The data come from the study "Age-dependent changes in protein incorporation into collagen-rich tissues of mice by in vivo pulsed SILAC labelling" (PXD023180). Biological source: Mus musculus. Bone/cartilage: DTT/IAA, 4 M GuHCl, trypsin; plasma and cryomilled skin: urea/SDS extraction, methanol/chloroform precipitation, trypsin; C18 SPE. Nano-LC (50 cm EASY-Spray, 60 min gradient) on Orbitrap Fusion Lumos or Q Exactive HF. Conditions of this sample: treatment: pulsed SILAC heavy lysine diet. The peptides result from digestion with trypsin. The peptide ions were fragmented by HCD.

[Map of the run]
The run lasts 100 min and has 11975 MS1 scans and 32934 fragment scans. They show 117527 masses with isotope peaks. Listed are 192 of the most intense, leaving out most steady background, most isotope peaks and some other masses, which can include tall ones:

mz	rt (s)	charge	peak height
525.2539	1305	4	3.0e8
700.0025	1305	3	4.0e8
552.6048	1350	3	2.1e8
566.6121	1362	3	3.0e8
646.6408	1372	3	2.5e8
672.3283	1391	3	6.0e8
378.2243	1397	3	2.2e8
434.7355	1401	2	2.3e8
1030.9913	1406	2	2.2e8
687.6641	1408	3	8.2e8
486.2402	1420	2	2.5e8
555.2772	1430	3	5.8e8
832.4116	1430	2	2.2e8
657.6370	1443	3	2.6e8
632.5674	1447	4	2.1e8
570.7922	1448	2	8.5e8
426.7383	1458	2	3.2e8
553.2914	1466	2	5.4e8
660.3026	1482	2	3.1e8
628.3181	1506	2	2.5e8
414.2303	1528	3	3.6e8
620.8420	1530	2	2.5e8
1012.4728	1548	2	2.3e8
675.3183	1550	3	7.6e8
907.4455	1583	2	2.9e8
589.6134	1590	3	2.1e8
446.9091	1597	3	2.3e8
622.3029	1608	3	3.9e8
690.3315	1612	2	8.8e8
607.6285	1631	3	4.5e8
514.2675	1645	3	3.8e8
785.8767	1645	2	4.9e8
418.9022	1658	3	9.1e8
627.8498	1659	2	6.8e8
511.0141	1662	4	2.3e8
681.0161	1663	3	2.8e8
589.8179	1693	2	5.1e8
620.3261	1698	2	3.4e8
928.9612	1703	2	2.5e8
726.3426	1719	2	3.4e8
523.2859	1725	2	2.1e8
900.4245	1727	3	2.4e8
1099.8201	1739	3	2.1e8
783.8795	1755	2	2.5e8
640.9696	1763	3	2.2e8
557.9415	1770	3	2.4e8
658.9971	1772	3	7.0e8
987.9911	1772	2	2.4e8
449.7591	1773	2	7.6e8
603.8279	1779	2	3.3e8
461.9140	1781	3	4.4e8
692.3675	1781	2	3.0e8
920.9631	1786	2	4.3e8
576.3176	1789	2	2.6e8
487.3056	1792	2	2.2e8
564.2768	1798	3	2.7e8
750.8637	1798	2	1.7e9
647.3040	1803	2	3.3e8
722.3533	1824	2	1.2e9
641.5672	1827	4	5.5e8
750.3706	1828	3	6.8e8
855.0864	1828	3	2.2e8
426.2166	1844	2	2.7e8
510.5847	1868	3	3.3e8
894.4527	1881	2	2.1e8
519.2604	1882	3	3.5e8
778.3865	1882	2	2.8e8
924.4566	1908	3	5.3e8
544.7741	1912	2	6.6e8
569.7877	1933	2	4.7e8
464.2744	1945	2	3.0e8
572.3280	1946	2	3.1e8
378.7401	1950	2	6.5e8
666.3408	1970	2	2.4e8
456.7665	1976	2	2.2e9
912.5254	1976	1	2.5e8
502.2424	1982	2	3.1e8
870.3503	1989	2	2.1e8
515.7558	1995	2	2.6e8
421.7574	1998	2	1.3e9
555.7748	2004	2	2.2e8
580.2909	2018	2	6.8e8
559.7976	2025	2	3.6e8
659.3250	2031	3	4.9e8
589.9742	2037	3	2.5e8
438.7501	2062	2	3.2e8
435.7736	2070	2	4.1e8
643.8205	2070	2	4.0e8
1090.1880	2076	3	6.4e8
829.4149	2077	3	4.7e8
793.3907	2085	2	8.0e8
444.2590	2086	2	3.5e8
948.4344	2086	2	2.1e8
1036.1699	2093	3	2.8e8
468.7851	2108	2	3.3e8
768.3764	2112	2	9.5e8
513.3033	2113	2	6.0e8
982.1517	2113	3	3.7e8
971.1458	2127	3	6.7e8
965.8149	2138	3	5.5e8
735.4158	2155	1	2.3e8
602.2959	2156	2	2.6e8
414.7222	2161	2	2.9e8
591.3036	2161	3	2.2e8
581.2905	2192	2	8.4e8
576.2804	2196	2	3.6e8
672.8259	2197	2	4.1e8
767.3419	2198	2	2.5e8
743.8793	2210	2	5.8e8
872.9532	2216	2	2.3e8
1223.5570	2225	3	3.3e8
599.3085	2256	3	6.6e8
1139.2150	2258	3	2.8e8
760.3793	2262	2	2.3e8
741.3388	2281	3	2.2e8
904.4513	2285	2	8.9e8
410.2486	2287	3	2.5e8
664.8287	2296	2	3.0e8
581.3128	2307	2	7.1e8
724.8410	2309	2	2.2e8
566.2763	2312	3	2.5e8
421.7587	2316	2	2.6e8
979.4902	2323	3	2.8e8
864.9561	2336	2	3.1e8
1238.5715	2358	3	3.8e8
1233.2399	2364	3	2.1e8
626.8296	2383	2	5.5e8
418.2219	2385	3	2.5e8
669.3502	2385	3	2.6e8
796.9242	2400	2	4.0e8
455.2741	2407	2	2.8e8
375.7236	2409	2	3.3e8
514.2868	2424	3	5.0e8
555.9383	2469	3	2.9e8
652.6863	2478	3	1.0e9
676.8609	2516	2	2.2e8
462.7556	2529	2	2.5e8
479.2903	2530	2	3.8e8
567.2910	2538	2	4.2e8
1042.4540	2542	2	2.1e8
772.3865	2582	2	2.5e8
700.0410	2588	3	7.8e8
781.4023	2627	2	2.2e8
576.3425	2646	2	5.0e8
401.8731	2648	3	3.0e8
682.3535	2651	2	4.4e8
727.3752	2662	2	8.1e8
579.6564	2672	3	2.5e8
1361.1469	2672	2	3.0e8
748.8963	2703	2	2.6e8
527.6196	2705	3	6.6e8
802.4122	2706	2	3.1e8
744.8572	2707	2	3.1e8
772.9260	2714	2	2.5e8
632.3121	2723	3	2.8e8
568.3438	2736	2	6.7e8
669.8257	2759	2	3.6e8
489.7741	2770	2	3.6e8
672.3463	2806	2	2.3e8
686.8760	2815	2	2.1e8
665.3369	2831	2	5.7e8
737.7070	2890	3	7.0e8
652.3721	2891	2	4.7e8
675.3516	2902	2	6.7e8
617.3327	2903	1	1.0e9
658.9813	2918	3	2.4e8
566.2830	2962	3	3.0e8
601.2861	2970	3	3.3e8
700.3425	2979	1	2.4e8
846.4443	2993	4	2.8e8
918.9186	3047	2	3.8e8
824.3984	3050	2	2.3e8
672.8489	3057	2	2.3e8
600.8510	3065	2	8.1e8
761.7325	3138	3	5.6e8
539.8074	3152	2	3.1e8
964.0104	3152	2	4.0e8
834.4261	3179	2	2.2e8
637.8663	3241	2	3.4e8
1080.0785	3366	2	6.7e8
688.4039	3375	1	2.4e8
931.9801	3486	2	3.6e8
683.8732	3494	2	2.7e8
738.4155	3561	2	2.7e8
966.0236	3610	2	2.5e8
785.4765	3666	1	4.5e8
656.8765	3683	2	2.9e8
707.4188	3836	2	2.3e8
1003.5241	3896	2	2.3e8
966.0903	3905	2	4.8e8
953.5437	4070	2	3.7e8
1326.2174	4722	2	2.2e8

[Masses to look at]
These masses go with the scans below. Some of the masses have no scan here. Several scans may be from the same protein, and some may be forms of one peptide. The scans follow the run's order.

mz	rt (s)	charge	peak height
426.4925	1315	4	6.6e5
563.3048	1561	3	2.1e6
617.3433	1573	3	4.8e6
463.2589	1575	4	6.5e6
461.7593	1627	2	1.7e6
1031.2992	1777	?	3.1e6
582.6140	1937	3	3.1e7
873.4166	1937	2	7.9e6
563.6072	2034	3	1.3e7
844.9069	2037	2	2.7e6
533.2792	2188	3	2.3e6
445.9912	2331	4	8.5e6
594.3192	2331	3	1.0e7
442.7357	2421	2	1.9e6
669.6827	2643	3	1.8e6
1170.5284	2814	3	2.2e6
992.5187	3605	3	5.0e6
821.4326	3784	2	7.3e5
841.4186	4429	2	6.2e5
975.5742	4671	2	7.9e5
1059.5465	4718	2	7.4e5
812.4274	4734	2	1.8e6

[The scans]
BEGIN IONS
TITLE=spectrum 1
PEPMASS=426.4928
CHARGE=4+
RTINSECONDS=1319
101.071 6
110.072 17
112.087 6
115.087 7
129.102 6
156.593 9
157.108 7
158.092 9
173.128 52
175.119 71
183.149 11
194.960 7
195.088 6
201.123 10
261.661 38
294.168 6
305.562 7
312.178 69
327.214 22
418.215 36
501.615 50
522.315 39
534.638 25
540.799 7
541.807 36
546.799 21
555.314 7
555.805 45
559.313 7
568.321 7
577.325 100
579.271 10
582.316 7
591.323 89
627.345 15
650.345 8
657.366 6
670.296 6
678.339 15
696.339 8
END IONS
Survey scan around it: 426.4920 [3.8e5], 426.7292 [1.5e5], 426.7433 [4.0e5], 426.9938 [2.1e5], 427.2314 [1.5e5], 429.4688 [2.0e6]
Likeliest peptide: TVTQRPRPSSAPLHR (confidence 99%)
From: a variant or close relative of Basement membrane-specific heparan sulfate proteoglycan core protein (Hspg2, Q05793)
Identified fragments: [(101.071, "Imm-Q"), (110.072, "Imm-H"), (112.087, "Imm-R-17"), (156.593, "y(2)^2"), (157.108, "y(1)-18"), (158.092, "y(1)-17"), (173.128, "a(2)"), (175.119, "y(1)"), (201.123, "b(2)"), (261.661, "y(4)^2"), (294.168, "y(2)-18"), (312.178, "y(2)"), (501.615, "y(13)^3"), (522.315, "y(4)"), (534.638, "y(14)^3"), (546.799, "b(10)-18^2"), (555.805, "b(10)^2"), (559.313, "y(10)^2"), (568.321, "b(5)-18"), (582.316, "b(11)-18^2"), (591.323, "b(11)^2")]

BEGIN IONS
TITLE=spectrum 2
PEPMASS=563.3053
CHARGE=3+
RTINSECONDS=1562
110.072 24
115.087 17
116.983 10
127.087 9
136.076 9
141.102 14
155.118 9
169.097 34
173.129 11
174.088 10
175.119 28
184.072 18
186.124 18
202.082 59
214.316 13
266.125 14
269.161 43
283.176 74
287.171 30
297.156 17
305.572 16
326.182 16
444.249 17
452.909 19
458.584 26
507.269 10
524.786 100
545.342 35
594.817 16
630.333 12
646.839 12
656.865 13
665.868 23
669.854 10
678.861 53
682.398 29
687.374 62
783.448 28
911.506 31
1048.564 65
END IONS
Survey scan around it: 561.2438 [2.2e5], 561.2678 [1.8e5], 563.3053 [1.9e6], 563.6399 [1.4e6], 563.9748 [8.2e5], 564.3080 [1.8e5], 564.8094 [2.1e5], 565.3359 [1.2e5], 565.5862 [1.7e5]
Likeliest peptide: GGSLPAR[+0.9840]HQTHGSLLR (confidence 90%)
From: a variant or close relative of Basement membrane-specific heparan sulfate proteoglycan core protein (Hspg2, Q05793)
Identified fragments: [(110.072, "Imm-H"), (141.102, "internal PA-28"), (169.097, "internal PA"), (174.088, "a(3)"), (175.119, "y(1)"), (184.072, "b(3)-18"), (202.082, "b(3)"), (266.125, "internal HQ"), (297.156, "b(4)-18"), (326.182, "internal PAR[+0.9840]"), (524.786, "y(9)^2"), (545.342, "y(5)"), (594.817, "y(10)-17^2"), (630.333, "y(11)-17^2"), (678.861, "y(12)-17^2"), (682.398, "y(6)"), (687.374, "y(12)^2"), (783.448, "y(7)"), (911.506, "y(8)"), (1048.564, "y(9)")]

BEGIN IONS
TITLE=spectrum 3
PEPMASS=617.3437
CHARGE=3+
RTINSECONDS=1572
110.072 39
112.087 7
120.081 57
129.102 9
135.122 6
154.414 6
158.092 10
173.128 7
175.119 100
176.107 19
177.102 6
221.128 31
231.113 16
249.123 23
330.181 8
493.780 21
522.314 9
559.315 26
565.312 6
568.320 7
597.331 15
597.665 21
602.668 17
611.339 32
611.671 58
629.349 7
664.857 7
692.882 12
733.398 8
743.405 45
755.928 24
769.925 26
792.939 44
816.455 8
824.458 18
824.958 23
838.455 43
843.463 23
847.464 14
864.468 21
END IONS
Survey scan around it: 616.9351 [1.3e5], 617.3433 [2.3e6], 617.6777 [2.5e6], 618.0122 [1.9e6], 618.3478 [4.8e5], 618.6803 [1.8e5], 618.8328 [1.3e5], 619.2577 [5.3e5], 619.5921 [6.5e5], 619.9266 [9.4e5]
Compared with scan 1, this peptide measures about 147.07 Da heavier. Shared peaks include that scan's y(1), y(4) and y(10)^2. Shifted by that mass, divided by the ion's charge: that scan's b(11)^2 to 664.857 (b(12)^2 here).
Likeliest peptide: FTVTQRPRPSSAPLHR (confidence 90%)
From: a variant or close relative of Basement membrane-specific heparan sulfate proteoglycan core protein (Hspg2, Q05793)
Identified fragments: [(110.072, "Imm-H"), (112.087, "Imm-R-17"), (120.081, "Imm-F"), (158.092, "y(1)-17"), (175.119, "y(1)"), (221.128, "a(2)"), (231.113, "b(2)-18"), (249.123, "b(2)"), (330.181, "b(3)-18"), (493.780, "b(8)^2"), (522.314, "y(4)"), (559.315, "y(10)^2"), (568.320, "y(15)^3"), (611.339, "prec-18^3"), (611.671, "prec-17^3"), (664.857, "b(12)^2"), (692.882, "y(12)-17^2"), (733.398, "b(6)"), (743.405, "y(13)-17^2"), (769.925, "b(14)^2"), (792.939, "y(14)-17^2"), (838.455, "b(15)^2"), (843.463, "y(15)-17^2"), (864.468, "y(8)")]

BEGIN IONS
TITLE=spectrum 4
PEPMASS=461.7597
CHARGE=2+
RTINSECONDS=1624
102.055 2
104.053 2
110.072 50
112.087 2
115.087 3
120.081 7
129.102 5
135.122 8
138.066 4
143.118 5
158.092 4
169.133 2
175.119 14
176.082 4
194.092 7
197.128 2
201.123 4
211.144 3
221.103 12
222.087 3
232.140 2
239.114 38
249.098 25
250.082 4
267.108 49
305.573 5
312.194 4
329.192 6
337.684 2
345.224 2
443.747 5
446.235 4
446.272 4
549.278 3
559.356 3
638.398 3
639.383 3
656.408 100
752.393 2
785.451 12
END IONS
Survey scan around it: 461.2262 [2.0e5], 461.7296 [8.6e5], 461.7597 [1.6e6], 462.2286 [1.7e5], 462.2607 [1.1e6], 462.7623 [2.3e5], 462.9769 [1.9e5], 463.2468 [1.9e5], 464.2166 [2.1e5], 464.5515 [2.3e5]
Likeliest peptide: HEPLTLGR (confidence 99%)
From: a variant or close relative of Basement membrane-specific heparan sulfate proteoglycan core protein (Hspg2, Q05793)
Identified fragments: [(102.055, "Imm-E"), (110.072, "Imm-H"), (112.087, "Imm-R-17"), (158.092, "y(1)-17"), (175.119, "y(1)"), (211.144, "internal PL"), (232.140, "y(2)"), (239.114, "a(2)"), (249.098, "b(2)-18"), (267.108, "b(2)"), (312.194, "internal PLT"), (345.224, "y(3)"), (446.272, "y(4)"), (559.356, "y(5)"), (638.398, "y(6)-18"), (639.383, "y(6)-17"), (656.408, "y(6)"), (785.451, "y(7)")]

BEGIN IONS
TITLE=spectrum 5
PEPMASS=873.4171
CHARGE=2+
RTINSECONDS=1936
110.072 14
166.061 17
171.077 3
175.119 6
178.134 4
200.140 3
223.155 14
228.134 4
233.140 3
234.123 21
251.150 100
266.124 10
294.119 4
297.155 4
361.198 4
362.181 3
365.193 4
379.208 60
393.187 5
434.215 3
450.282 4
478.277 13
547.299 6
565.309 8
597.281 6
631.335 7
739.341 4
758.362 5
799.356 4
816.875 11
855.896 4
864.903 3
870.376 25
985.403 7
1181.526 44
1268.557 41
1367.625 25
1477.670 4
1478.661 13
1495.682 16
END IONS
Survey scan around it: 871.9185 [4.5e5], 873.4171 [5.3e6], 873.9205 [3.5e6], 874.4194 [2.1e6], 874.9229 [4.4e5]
Likeliest peptide: LHQVSPVDSGEYVC[+57.0215]R (confidence 99%)
From: a variant or close relative of Basement membrane-specific heparan sulfate proteoglycan core protein (Hspg2, Q05793)
Identified fragments: [(110.072, "Imm-H"), (175.119, "y(1)"), (200.140, "internal QV-28"), (223.155, "a(2)"), (228.134, "internal QV"), (233.140, "b(2)-18"), (251.150, "b(2)"), (266.124, "internal HQ"), (361.198, "b(3)-18"), (362.181, "b(3)-17"), (365.193, "internal HQV"), (379.208, "b(3)"), (434.215, "y(3)"), (450.282, "a(4)"), (478.277, "b(4)"), (547.299, "b(5)-18"), (565.309, "b(5)"), (597.281, "y(4)"), (739.341, "y(13)-18^2"), (816.875, "y(14)^2"), (864.903, "prec-17^2"), (870.376, "y(7)"), (985.403, "y(8)"), (1181.526, "y(10)"), (1268.557, "y(11)"), (1367.625, "y(12)"), (1477.670, "y(13)-18"), (1478.661, "y(13)-17"), (1495.682, "y(13)")]

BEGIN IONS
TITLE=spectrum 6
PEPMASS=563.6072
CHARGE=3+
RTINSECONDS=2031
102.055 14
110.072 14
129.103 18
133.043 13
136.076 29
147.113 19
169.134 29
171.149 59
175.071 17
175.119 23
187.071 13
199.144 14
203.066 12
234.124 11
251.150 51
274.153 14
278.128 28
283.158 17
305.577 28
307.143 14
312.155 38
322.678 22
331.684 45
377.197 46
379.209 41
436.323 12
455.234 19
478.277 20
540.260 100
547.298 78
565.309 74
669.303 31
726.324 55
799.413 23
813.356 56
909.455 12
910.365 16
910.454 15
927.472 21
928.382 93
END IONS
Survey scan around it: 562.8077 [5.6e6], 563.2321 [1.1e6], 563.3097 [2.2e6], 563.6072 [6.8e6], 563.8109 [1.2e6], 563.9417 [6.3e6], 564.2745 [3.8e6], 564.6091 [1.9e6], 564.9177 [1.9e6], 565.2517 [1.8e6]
Relative to scan 5, the neutral mass is about 57.02 Da lighter. The peaks in common include that scan's b(2), b(3), b(4), b(5) and y(1). Shifted by that mass: scan 5's y(3) to 377.197, y(4) to 540.260, y(7) to 813.356, y(8) to 928.382.
Likeliest peptide: LHQVSPVDSGEYVCR (confidence 99%)
From: a variant or close relative of Basement membrane-specific heparan sulfate proteoglycan core protein (Hspg2, Q05793)
Identified fragments: [(102.055, "Imm-E"), (110.072, "Imm-H"), (136.076, "Imm-Y"), (175.071, "internal DS-28"), (175.119, "y(1)"), (187.071, "internal GE"), (203.066, "internal DS"), (251.150, "b(2)"), (274.153, "b(5)-18^2"), (278.128, "y(2)"), (283.158, "b(5)^2"), (312.155, "internal PVD"), (322.678, "b(6)-18^2"), (331.684, "b(6)^2"), (377.197, "y(3)"), (379.209, "b(3)"), (478.277, "b(4)"), (540.260, "y(4)"), (547.298, "b(5)-18"), (565.309, "b(5)"), (669.303, "y(5)"), (726.324, "y(6)"), (813.356, "y(7)"), (910.365, "y(8)-18"), (928.382, "y(8)")]

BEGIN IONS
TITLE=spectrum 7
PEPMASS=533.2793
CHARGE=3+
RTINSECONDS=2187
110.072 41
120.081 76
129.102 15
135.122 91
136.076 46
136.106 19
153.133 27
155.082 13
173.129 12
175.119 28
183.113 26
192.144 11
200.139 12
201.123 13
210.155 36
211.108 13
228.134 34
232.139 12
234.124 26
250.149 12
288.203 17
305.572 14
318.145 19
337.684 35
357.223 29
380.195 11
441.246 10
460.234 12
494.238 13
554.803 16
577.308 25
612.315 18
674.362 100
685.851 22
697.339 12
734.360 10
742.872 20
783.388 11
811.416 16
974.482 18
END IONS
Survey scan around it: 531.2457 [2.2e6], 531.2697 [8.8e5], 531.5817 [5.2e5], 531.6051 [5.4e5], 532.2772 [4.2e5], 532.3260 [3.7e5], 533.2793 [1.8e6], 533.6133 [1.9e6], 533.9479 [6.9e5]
Likeliest peptide: INFDK[+6.0201]YHPGYFGK[+6.0201] (confidence 99%)
From: Large ribosomal subunit protein uL15 (Rpl27a, P14115)
Identified fragments: [(110.072, "Imm-H"), (120.081, "Imm-F"), (135.122, "y(1)-18"), (136.076, "Imm-Y"), (136.106, "y(1)-17"), (153.133, "y(1)"), (155.082, "internal PG"), (192.144, "y(2)-18"), (200.139, "a(2)"), (210.155, "y(2)"), (211.108, "b(2)-17"), (228.134, "b(2)"), (250.149, "internal DK[+6.0201]"), (318.145, "internal PGY"), (337.684, "y(6)^2"), (357.223, "y(3)"), (554.803, "y(9)^2"), (577.308, "y(5)"), (612.315, "y(10)^2"), (674.362, "y(6)"), (685.851, "y(11)^2"), (734.360, "y(12)-17^2"), (742.872, "y(12)^2"), (811.416, "y(7)"), (974.482, "y(8)")]

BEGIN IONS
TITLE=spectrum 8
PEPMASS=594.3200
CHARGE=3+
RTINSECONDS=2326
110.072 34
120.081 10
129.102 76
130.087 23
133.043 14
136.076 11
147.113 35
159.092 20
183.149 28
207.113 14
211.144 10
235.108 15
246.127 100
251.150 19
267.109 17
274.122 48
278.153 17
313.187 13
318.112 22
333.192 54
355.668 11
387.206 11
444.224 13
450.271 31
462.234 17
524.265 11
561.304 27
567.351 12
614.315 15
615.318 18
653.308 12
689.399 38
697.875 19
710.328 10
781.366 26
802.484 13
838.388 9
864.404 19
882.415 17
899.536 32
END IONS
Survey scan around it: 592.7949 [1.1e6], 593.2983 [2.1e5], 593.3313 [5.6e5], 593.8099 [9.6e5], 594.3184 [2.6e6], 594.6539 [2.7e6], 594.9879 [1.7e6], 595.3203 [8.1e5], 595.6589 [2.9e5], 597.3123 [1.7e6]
Likeliest peptide: C[+57.0215]LIHEGATPIKVEWK (confidence 99%)
From: a variant or close relative of Basement membrane-specific heparan sulfate proteoglycan core protein (Hspg2, Q05793)
Identified fragments: [(110.072, "Imm-H"), (129.102, "y(1)-18"), (130.087, "y(1)-17"), (133.043, "a(1)"), (147.113, "y(1)"), (159.092, "Imm-W"), (183.149, "internal PI-28"), (211.144, "internal PI"), (246.127, "a(2)"), (251.150, "internal IH"), (267.109, "internal HE"), (274.122, "b(2)"), (333.192, "y(2)"), (355.668, "b(6)^2"), (387.206, "b(3)"), (444.224, "y(3)-18"), (450.271, "y(7)^2"), (462.234, "y(3)"), (524.265, "b(4)"), (561.304, "y(4)"), (567.351, "internal PIKVE"), (653.308, "b(5)"), (689.399, "y(5)"), (697.875, "y(12)^2"), (710.328, "b(6)"), (781.366, "b(7)"), (802.484, "y(6)"), (864.404, "b(8)-18"), (882.415, "b(8)"), (899.536, "y(7)")]

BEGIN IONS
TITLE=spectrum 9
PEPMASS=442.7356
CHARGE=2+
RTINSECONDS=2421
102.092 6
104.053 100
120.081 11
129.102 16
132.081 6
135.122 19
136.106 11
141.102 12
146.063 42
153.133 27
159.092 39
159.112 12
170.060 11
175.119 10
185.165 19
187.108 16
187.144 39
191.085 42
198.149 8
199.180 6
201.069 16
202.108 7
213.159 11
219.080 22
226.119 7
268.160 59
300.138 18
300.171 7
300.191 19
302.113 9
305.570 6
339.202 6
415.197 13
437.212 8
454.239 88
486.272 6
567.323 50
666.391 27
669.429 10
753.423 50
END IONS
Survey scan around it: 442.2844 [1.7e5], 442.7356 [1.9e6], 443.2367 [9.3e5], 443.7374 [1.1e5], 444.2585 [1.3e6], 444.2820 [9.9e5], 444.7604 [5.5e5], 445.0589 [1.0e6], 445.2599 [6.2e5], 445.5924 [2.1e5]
Likeliest peptide: MSVIWDK[+6.0201] (confidence 99%)
From: Dihydropyrimidinase-related protein 2 (Dpysl2, O08553) (or a close relative)
Identified fragments: [(104.053, "Imm-M"), (135.122, "y(1)-18"), (136.106, "y(1)-17"), (153.133, "y(1)"), (159.092, "Imm-W"), (159.112, "internal SV-28"), (185.165, "internal VI-28"), (187.108, "internal SV"), (191.085, "a(2)"), (201.069, "b(2)-18"), (213.159, "internal VI"), (219.080, "b(2)"), (268.160, "y(2)"), (300.138, "b(3)-18"), (300.171, "internal IW"), (300.191, "internal SVI"), (302.113, "internal WD"), (415.197, "internal IWD"), (437.212, "y(3)-17"), (454.239, "y(3)"), (486.272, "internal SVIW"), (567.323, "y(4)"), (666.391, "y(5)"), (753.423, "y(6)")]

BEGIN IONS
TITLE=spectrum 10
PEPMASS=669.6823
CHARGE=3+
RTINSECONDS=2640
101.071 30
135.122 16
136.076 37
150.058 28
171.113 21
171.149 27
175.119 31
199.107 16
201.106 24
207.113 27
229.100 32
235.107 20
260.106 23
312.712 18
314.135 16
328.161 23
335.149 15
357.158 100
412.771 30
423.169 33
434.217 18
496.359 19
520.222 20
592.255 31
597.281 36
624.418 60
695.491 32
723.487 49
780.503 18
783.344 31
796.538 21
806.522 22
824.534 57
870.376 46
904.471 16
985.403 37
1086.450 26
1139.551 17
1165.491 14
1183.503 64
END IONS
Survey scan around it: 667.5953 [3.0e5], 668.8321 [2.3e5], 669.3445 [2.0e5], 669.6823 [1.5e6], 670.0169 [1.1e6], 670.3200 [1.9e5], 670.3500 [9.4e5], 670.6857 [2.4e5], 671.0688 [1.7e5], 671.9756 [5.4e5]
Likeliest peptide: LRLLQVTPTDSGEYVC[+57.0215]R (confidence 99%)
From: a variant or close relative of Basement membrane-specific heparan sulfate proteoglycan core protein (Hspg2, Q05793)
Identified fragments: [(101.071, "Imm-Q"), (136.076, "Imm-Y"), (171.113, "internal TP-28"), (175.119, "y(1)"), (199.107, "internal TP"), (260.106, "internal VC[+57.0215]"), (312.712, "b(5)^2"), (314.135, "internal PTD"), (335.149, "y(2)"), (412.771, "b(7)^2"), (423.169, "internal YVC[+57.0215]"), (434.217, "y(3)"), (496.359, "b(4)"), (592.255, "y(10)^2"), (597.281, "y(4)"), (624.418, "b(5)"), (695.491, "a(6)"), (723.487, "b(6)"), (783.344, "y(6)"), (796.538, "a(7)"), (806.522, "b(7)-18"), (824.534, "b(7)"), (870.376, "y(7)"), (985.403, "y(8)"), (1086.450, "y(9)"), (1165.491, "y(10)-18"), (1183.503, "y(10)")]

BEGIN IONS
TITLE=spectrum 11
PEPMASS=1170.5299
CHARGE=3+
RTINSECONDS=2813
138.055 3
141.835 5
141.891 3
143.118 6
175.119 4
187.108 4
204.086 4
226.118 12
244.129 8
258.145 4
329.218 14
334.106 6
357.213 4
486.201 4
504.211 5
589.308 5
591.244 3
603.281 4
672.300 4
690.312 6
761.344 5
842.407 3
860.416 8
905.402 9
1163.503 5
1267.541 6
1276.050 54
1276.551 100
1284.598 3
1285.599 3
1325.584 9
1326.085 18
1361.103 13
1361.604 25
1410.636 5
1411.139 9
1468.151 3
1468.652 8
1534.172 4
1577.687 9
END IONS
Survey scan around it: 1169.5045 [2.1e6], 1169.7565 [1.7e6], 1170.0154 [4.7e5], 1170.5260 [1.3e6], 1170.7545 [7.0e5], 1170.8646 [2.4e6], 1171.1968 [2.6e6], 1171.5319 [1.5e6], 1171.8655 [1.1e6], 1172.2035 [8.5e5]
Likeliest peptide: VSGISMDVAVPENTGQDSAREVEQC[+57.0215]TC[+57.0215]PPGYR (confidence 90%)
From: a variant or close relative of Basement membrane-specific heparan sulfate proteoglycan core protein (Hspg2, Q05793)
Identified fragments: [(175.119, "y(1)"), (187.108, "b(2)"), (226.118, "b(3)-18"), (244.129, "b(3)"), (258.145, "internal SGI"), (329.218, "a(4)"), (334.106, "internal SMD"), (357.213, "b(4)"), (589.308, "y(5)"), (672.300, "b(7)-18"), (690.312, "b(7)"), (842.407, "b(9)-18"), (860.416, "b(9)"), (905.402, "y(15)^2"), (1276.050, "y(22)^2"), (1276.551, "y(22)^2 M+1"), (1325.584, "y(23)^2"), (1326.085, "y(23)^2 M+1"), (1361.103, "y(24)^2"), (1361.604, "y(24)^2 M+1"), (1410.636, "y(25)^2"), (1411.139, "y(25)^2 M+1"), (1468.151, "y(26)^2"), (1468.652, "y(26)^2 M+1"), (1577.687, "b(30)-18^2")]

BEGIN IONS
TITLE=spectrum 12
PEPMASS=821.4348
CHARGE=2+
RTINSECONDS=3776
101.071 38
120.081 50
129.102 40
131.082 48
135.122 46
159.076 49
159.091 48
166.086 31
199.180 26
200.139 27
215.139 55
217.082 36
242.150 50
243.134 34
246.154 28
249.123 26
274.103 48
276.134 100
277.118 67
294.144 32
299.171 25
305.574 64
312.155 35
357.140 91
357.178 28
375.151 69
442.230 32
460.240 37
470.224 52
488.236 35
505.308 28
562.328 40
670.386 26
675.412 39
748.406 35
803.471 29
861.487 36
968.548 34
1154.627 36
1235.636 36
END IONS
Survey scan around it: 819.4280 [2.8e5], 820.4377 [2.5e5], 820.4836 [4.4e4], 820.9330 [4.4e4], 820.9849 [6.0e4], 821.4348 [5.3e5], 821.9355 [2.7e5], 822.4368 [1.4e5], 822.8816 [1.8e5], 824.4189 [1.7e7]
Likeliest peptide: SADTLWGIQK[+6.0201]ELQF (confidence 99%)
From: L-lactate dehydrogenase A chain (Ldha, P06151)
Identified fragments: [(101.071, "Imm-Q"), (120.081, "Imm-F"), (131.082, "a(2)"), (159.076, "b(2)"), (159.091, "Imm-W"), (166.086, "y(1)"), (215.139, "internal TL"), (217.082, "internal DT"), (242.150, "internal IQ"), (243.134, "internal EL"), (274.103, "b(3)"), (276.134, "y(2)-18"), (277.118, "y(2)-17"), (294.144, "y(2)"), (299.171, "internal GIQ"), (357.140, "b(4)-18"), (375.151, "b(4)"), (460.240, "a(5)"), (470.224, "b(5)-18"), (488.236, "b(5)"), (505.308, "internal IQK[+6.0201]E"), (670.386, "y(5)"), (968.548, "y(8)"), (1154.627, "y(9)"), (1235.636, "b(11)")]

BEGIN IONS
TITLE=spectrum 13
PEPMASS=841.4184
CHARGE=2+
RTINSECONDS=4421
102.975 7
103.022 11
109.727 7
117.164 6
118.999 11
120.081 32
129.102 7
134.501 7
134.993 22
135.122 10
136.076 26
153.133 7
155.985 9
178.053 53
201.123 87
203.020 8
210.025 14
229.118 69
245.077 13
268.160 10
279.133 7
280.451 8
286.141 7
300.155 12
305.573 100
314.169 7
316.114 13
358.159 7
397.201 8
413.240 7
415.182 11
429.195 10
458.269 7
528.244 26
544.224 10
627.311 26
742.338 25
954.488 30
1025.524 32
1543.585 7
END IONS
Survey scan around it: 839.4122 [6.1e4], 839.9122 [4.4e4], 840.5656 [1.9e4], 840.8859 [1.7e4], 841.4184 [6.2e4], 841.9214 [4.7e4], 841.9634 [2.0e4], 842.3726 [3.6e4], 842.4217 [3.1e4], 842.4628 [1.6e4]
Likeliest peptide: DLADELALVDVMEDK[+6.0201] (confidence 99%)
From: L-lactate dehydrogenase A chain (Ldha, P06151)
Identified fragments: [(135.122, "y(1)-18"), (153.133, "y(1)"), (201.123, "a(2)"), (229.118, "b(2)"), (245.077, "internal DE"), (268.160, "y(2)"), (300.155, "b(3)"), (314.169, "internal ELA"), (316.114, "internal ADE"), (358.159, "internal DEL"), (397.201, "y(3)"), (415.182, "b(4)"), (429.195, "internal LADE"), (528.244, "y(4)"), (544.224, "b(5)"), (627.311, "y(5)"), (742.338, "y(6)"), (954.488, "y(8)"), (1025.524, "y(9)")]

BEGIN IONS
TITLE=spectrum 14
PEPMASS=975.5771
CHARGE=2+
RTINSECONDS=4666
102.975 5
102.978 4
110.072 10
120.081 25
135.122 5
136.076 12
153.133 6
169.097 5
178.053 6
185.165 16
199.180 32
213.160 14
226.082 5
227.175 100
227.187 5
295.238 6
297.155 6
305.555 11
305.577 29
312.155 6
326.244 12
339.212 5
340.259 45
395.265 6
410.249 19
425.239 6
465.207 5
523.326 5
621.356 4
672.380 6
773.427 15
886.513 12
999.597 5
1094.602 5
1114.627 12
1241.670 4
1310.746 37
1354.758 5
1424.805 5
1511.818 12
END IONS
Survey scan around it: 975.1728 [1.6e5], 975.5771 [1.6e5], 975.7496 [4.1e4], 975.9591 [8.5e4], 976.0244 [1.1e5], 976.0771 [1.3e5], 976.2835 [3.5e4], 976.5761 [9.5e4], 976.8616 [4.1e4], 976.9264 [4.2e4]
Likeliest peptide: LLIVSNPVDILTYVAWK[+6.0201] (confidence 99%)
From: L-lactate dehydrogenase A chain (Ldha, P06151)
Identified fragments: [(135.122, "y(1)-18"), (136.076, "Imm-Y"), (153.133, "y(1)"), (185.165, "internal IV-28"), (199.180, "a(2)"), (213.160, "internal IV"), (227.175, "b(2)"), (312.155, "internal PVD"), (326.244, "internal LIV"), (339.212, "y(2)"), (340.259, "b(3)"), (410.249, "y(3)"), (425.239, "internal PVDI"), (672.380, "y(5)"), (773.427, "y(6)"), (886.513, "y(7)"), (999.597, "y(8)"), (1114.627, "y(9)"), (1310.746, "y(11)"), (1511.818, "y(13)")]

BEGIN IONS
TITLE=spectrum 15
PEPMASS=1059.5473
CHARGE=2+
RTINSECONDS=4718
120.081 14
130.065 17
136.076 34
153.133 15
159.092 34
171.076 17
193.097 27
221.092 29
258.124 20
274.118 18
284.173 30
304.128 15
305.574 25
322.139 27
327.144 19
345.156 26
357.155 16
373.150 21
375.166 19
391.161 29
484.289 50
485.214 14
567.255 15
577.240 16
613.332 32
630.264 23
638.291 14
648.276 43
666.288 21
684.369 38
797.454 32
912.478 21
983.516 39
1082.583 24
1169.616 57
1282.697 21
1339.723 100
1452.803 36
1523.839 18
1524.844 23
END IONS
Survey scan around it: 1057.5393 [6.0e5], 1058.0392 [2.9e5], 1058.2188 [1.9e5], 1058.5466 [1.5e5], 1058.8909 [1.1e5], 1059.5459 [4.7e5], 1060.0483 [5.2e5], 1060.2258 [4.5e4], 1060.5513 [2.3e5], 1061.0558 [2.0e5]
Likeliest peptide: GYTSWAIGLSVADLAESIMK[+6.0201] (confidence 99%)
From: L-lactate dehydrogenase A chain (Ldha, P06151)
Identified fragments: [(136.076, "Imm-Y"), (153.133, "y(1)"), (159.092, "Imm-W"), (193.097, "a(2)"), (221.092, "b(2)"), (258.124, "internal WA"), (274.118, "internal SW"), (284.173, "y(2)"), (304.128, "b(3)-18"), (322.139, "b(3)"), (327.144, "internal SWA-18"), (345.156, "internal SWA"), (357.155, "internal TSW-18"), (375.166, "internal TSW"), (391.161, "b(4)-18"), (484.289, "y(4)"), (577.240, "b(5)-18"), (613.332, "y(5)"), (638.291, "a(6)"), (648.276, "b(6)-18"), (666.288, "b(6)"), (684.369, "y(6)"), (797.454, "y(7)"), (912.478, "y(8)"), (983.516, "y(9)"), (1082.583, "y(10)"), (1169.616, "y(11)"), (1282.697, "y(12)"), (1339.723, "y(13)"), (1452.803, "y(14)"), (1523.839, "y(15)"), (1524.844, "y(15) M+1")]

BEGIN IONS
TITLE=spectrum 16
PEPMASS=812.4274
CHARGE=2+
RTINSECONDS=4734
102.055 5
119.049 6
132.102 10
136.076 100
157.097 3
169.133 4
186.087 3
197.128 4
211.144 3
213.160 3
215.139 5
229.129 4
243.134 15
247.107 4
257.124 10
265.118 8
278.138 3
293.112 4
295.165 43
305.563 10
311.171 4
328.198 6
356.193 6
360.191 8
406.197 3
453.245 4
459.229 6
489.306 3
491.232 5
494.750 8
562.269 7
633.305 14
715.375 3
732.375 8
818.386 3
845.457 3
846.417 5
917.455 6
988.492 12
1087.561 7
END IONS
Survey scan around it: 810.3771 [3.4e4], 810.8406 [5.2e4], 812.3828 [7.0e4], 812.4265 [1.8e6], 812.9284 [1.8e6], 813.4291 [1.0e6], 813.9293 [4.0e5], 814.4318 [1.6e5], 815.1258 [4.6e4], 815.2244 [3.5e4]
Likeliest peptide: VGAGAPVYMAAVLEYL (confidence 99%)
From: Histone H2A type 2-A (Hist2h2aa1, Q6GSS7) (or a close relative)
Identified fragments: [(102.055, "Imm-E"), (132.102, "y(1)"), (136.076, "Imm-Y"), (157.097, "b(2)"), (169.133, "internal PV-28"), (186.087, "internal GAG"), (197.128, "internal PV"), (213.160, "internal VL"), (215.139, "internal LE-28"), (243.134, "internal LE"), (257.124, "internal GAGA"), (265.118, "internal EY-28"), (293.112, "internal EY"), (295.165, "y(2)"), (328.198, "a(5)"), (356.193, "b(5)"), (360.191, "internal PVY"), (406.197, "y(3)-18"), (453.245, "b(6)"), (491.232, "internal PVYM"), (562.269, "internal PVYMA"), (633.305, "internal PVYMAA"), (715.375, "b(8)"), (846.417, "b(9)"), (917.455, "b(10)"), (988.492, "b(11)"), (1087.561, "b(12)")]

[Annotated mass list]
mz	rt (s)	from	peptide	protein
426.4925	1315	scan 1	TVTQRPRPSSAPLHR	a variant or close relative of Hspg2
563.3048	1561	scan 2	GGSLPAR[+0.9840]HQTHGSLLR	a variant or close relative of Hspg2
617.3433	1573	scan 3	FTVTQRPRPSSAPLHR	a variant or close relative of Hspg2
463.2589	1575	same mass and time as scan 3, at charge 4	FTVTQRPRPSSAPLHR	a variant or close relative of Hspg2
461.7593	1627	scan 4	HEPLTLGR	a variant or close relative of Hspg2
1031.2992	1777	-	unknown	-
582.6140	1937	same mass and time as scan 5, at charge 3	LHQVSPVDSGEYVC[+57.0215]R	a variant or close relative of Hspg2
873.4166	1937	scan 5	LHQVSPVDSGEYVC[+57.0215]R	a variant or close relative of Hspg2
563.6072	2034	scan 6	LHQVSPVDSGEYVCR	a variant or close relative of Hspg2
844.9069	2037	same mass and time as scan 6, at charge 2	LHQVSPVDSGEYVCR	a variant or close relative of Hspg2
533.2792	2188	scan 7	INFDK[+6.0201]YHPGYFGK[+6.0201]	Rpl27a
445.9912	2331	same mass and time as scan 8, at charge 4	C[+57.0215]LIHEGATPIKVEWK	a variant or close relative of Hspg2
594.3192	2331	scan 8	C[+57.0215]LIHEGATPIKVEWK	a variant or close relative of Hspg2
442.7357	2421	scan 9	MSVIWDK[+6.0201]	Dpysl2 (or a close relative)
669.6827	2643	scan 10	LRLLQVTPTDSGEYVC[+57.0215]R	a variant or close relative of Hspg2
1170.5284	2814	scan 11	VSGISMDVAVPENTGQDSAREVEQC[+57.0215]TC[+57.0215]PPGYR	a variant or close relative of Hspg2
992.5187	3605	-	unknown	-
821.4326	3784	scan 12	SADTLWGIQK[+6.0201]ELQF	Ldha
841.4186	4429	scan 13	DLADELALVDVMEDK[+6.0201]	Ldha
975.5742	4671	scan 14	LLIVSNPVDILTYVAWK[+6.0201]	Ldha
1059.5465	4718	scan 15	GYTSWAIGLSVADLAESIMK[+6.0201]	Ldha
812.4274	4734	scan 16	VGAGAPVYMAAVLEYL	Hist2h2aa1 (or a close relative)

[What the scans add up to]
- Scans 1, 2, 3, 4, 5, 6, 8, 10 and 11: 8 peptides of Basement membrane-specific heparan sulfate proteoglycan core protein (Hspg2, Q05793) or of its close relatives.
- Scans 12, 13, 14 and 15: 4 peptides of L-lactate dehydrogenase A chain (Ldha, P06151). These scans cover residues 43-57, 133-149, 246-265 and 319-332 of its 332 residues.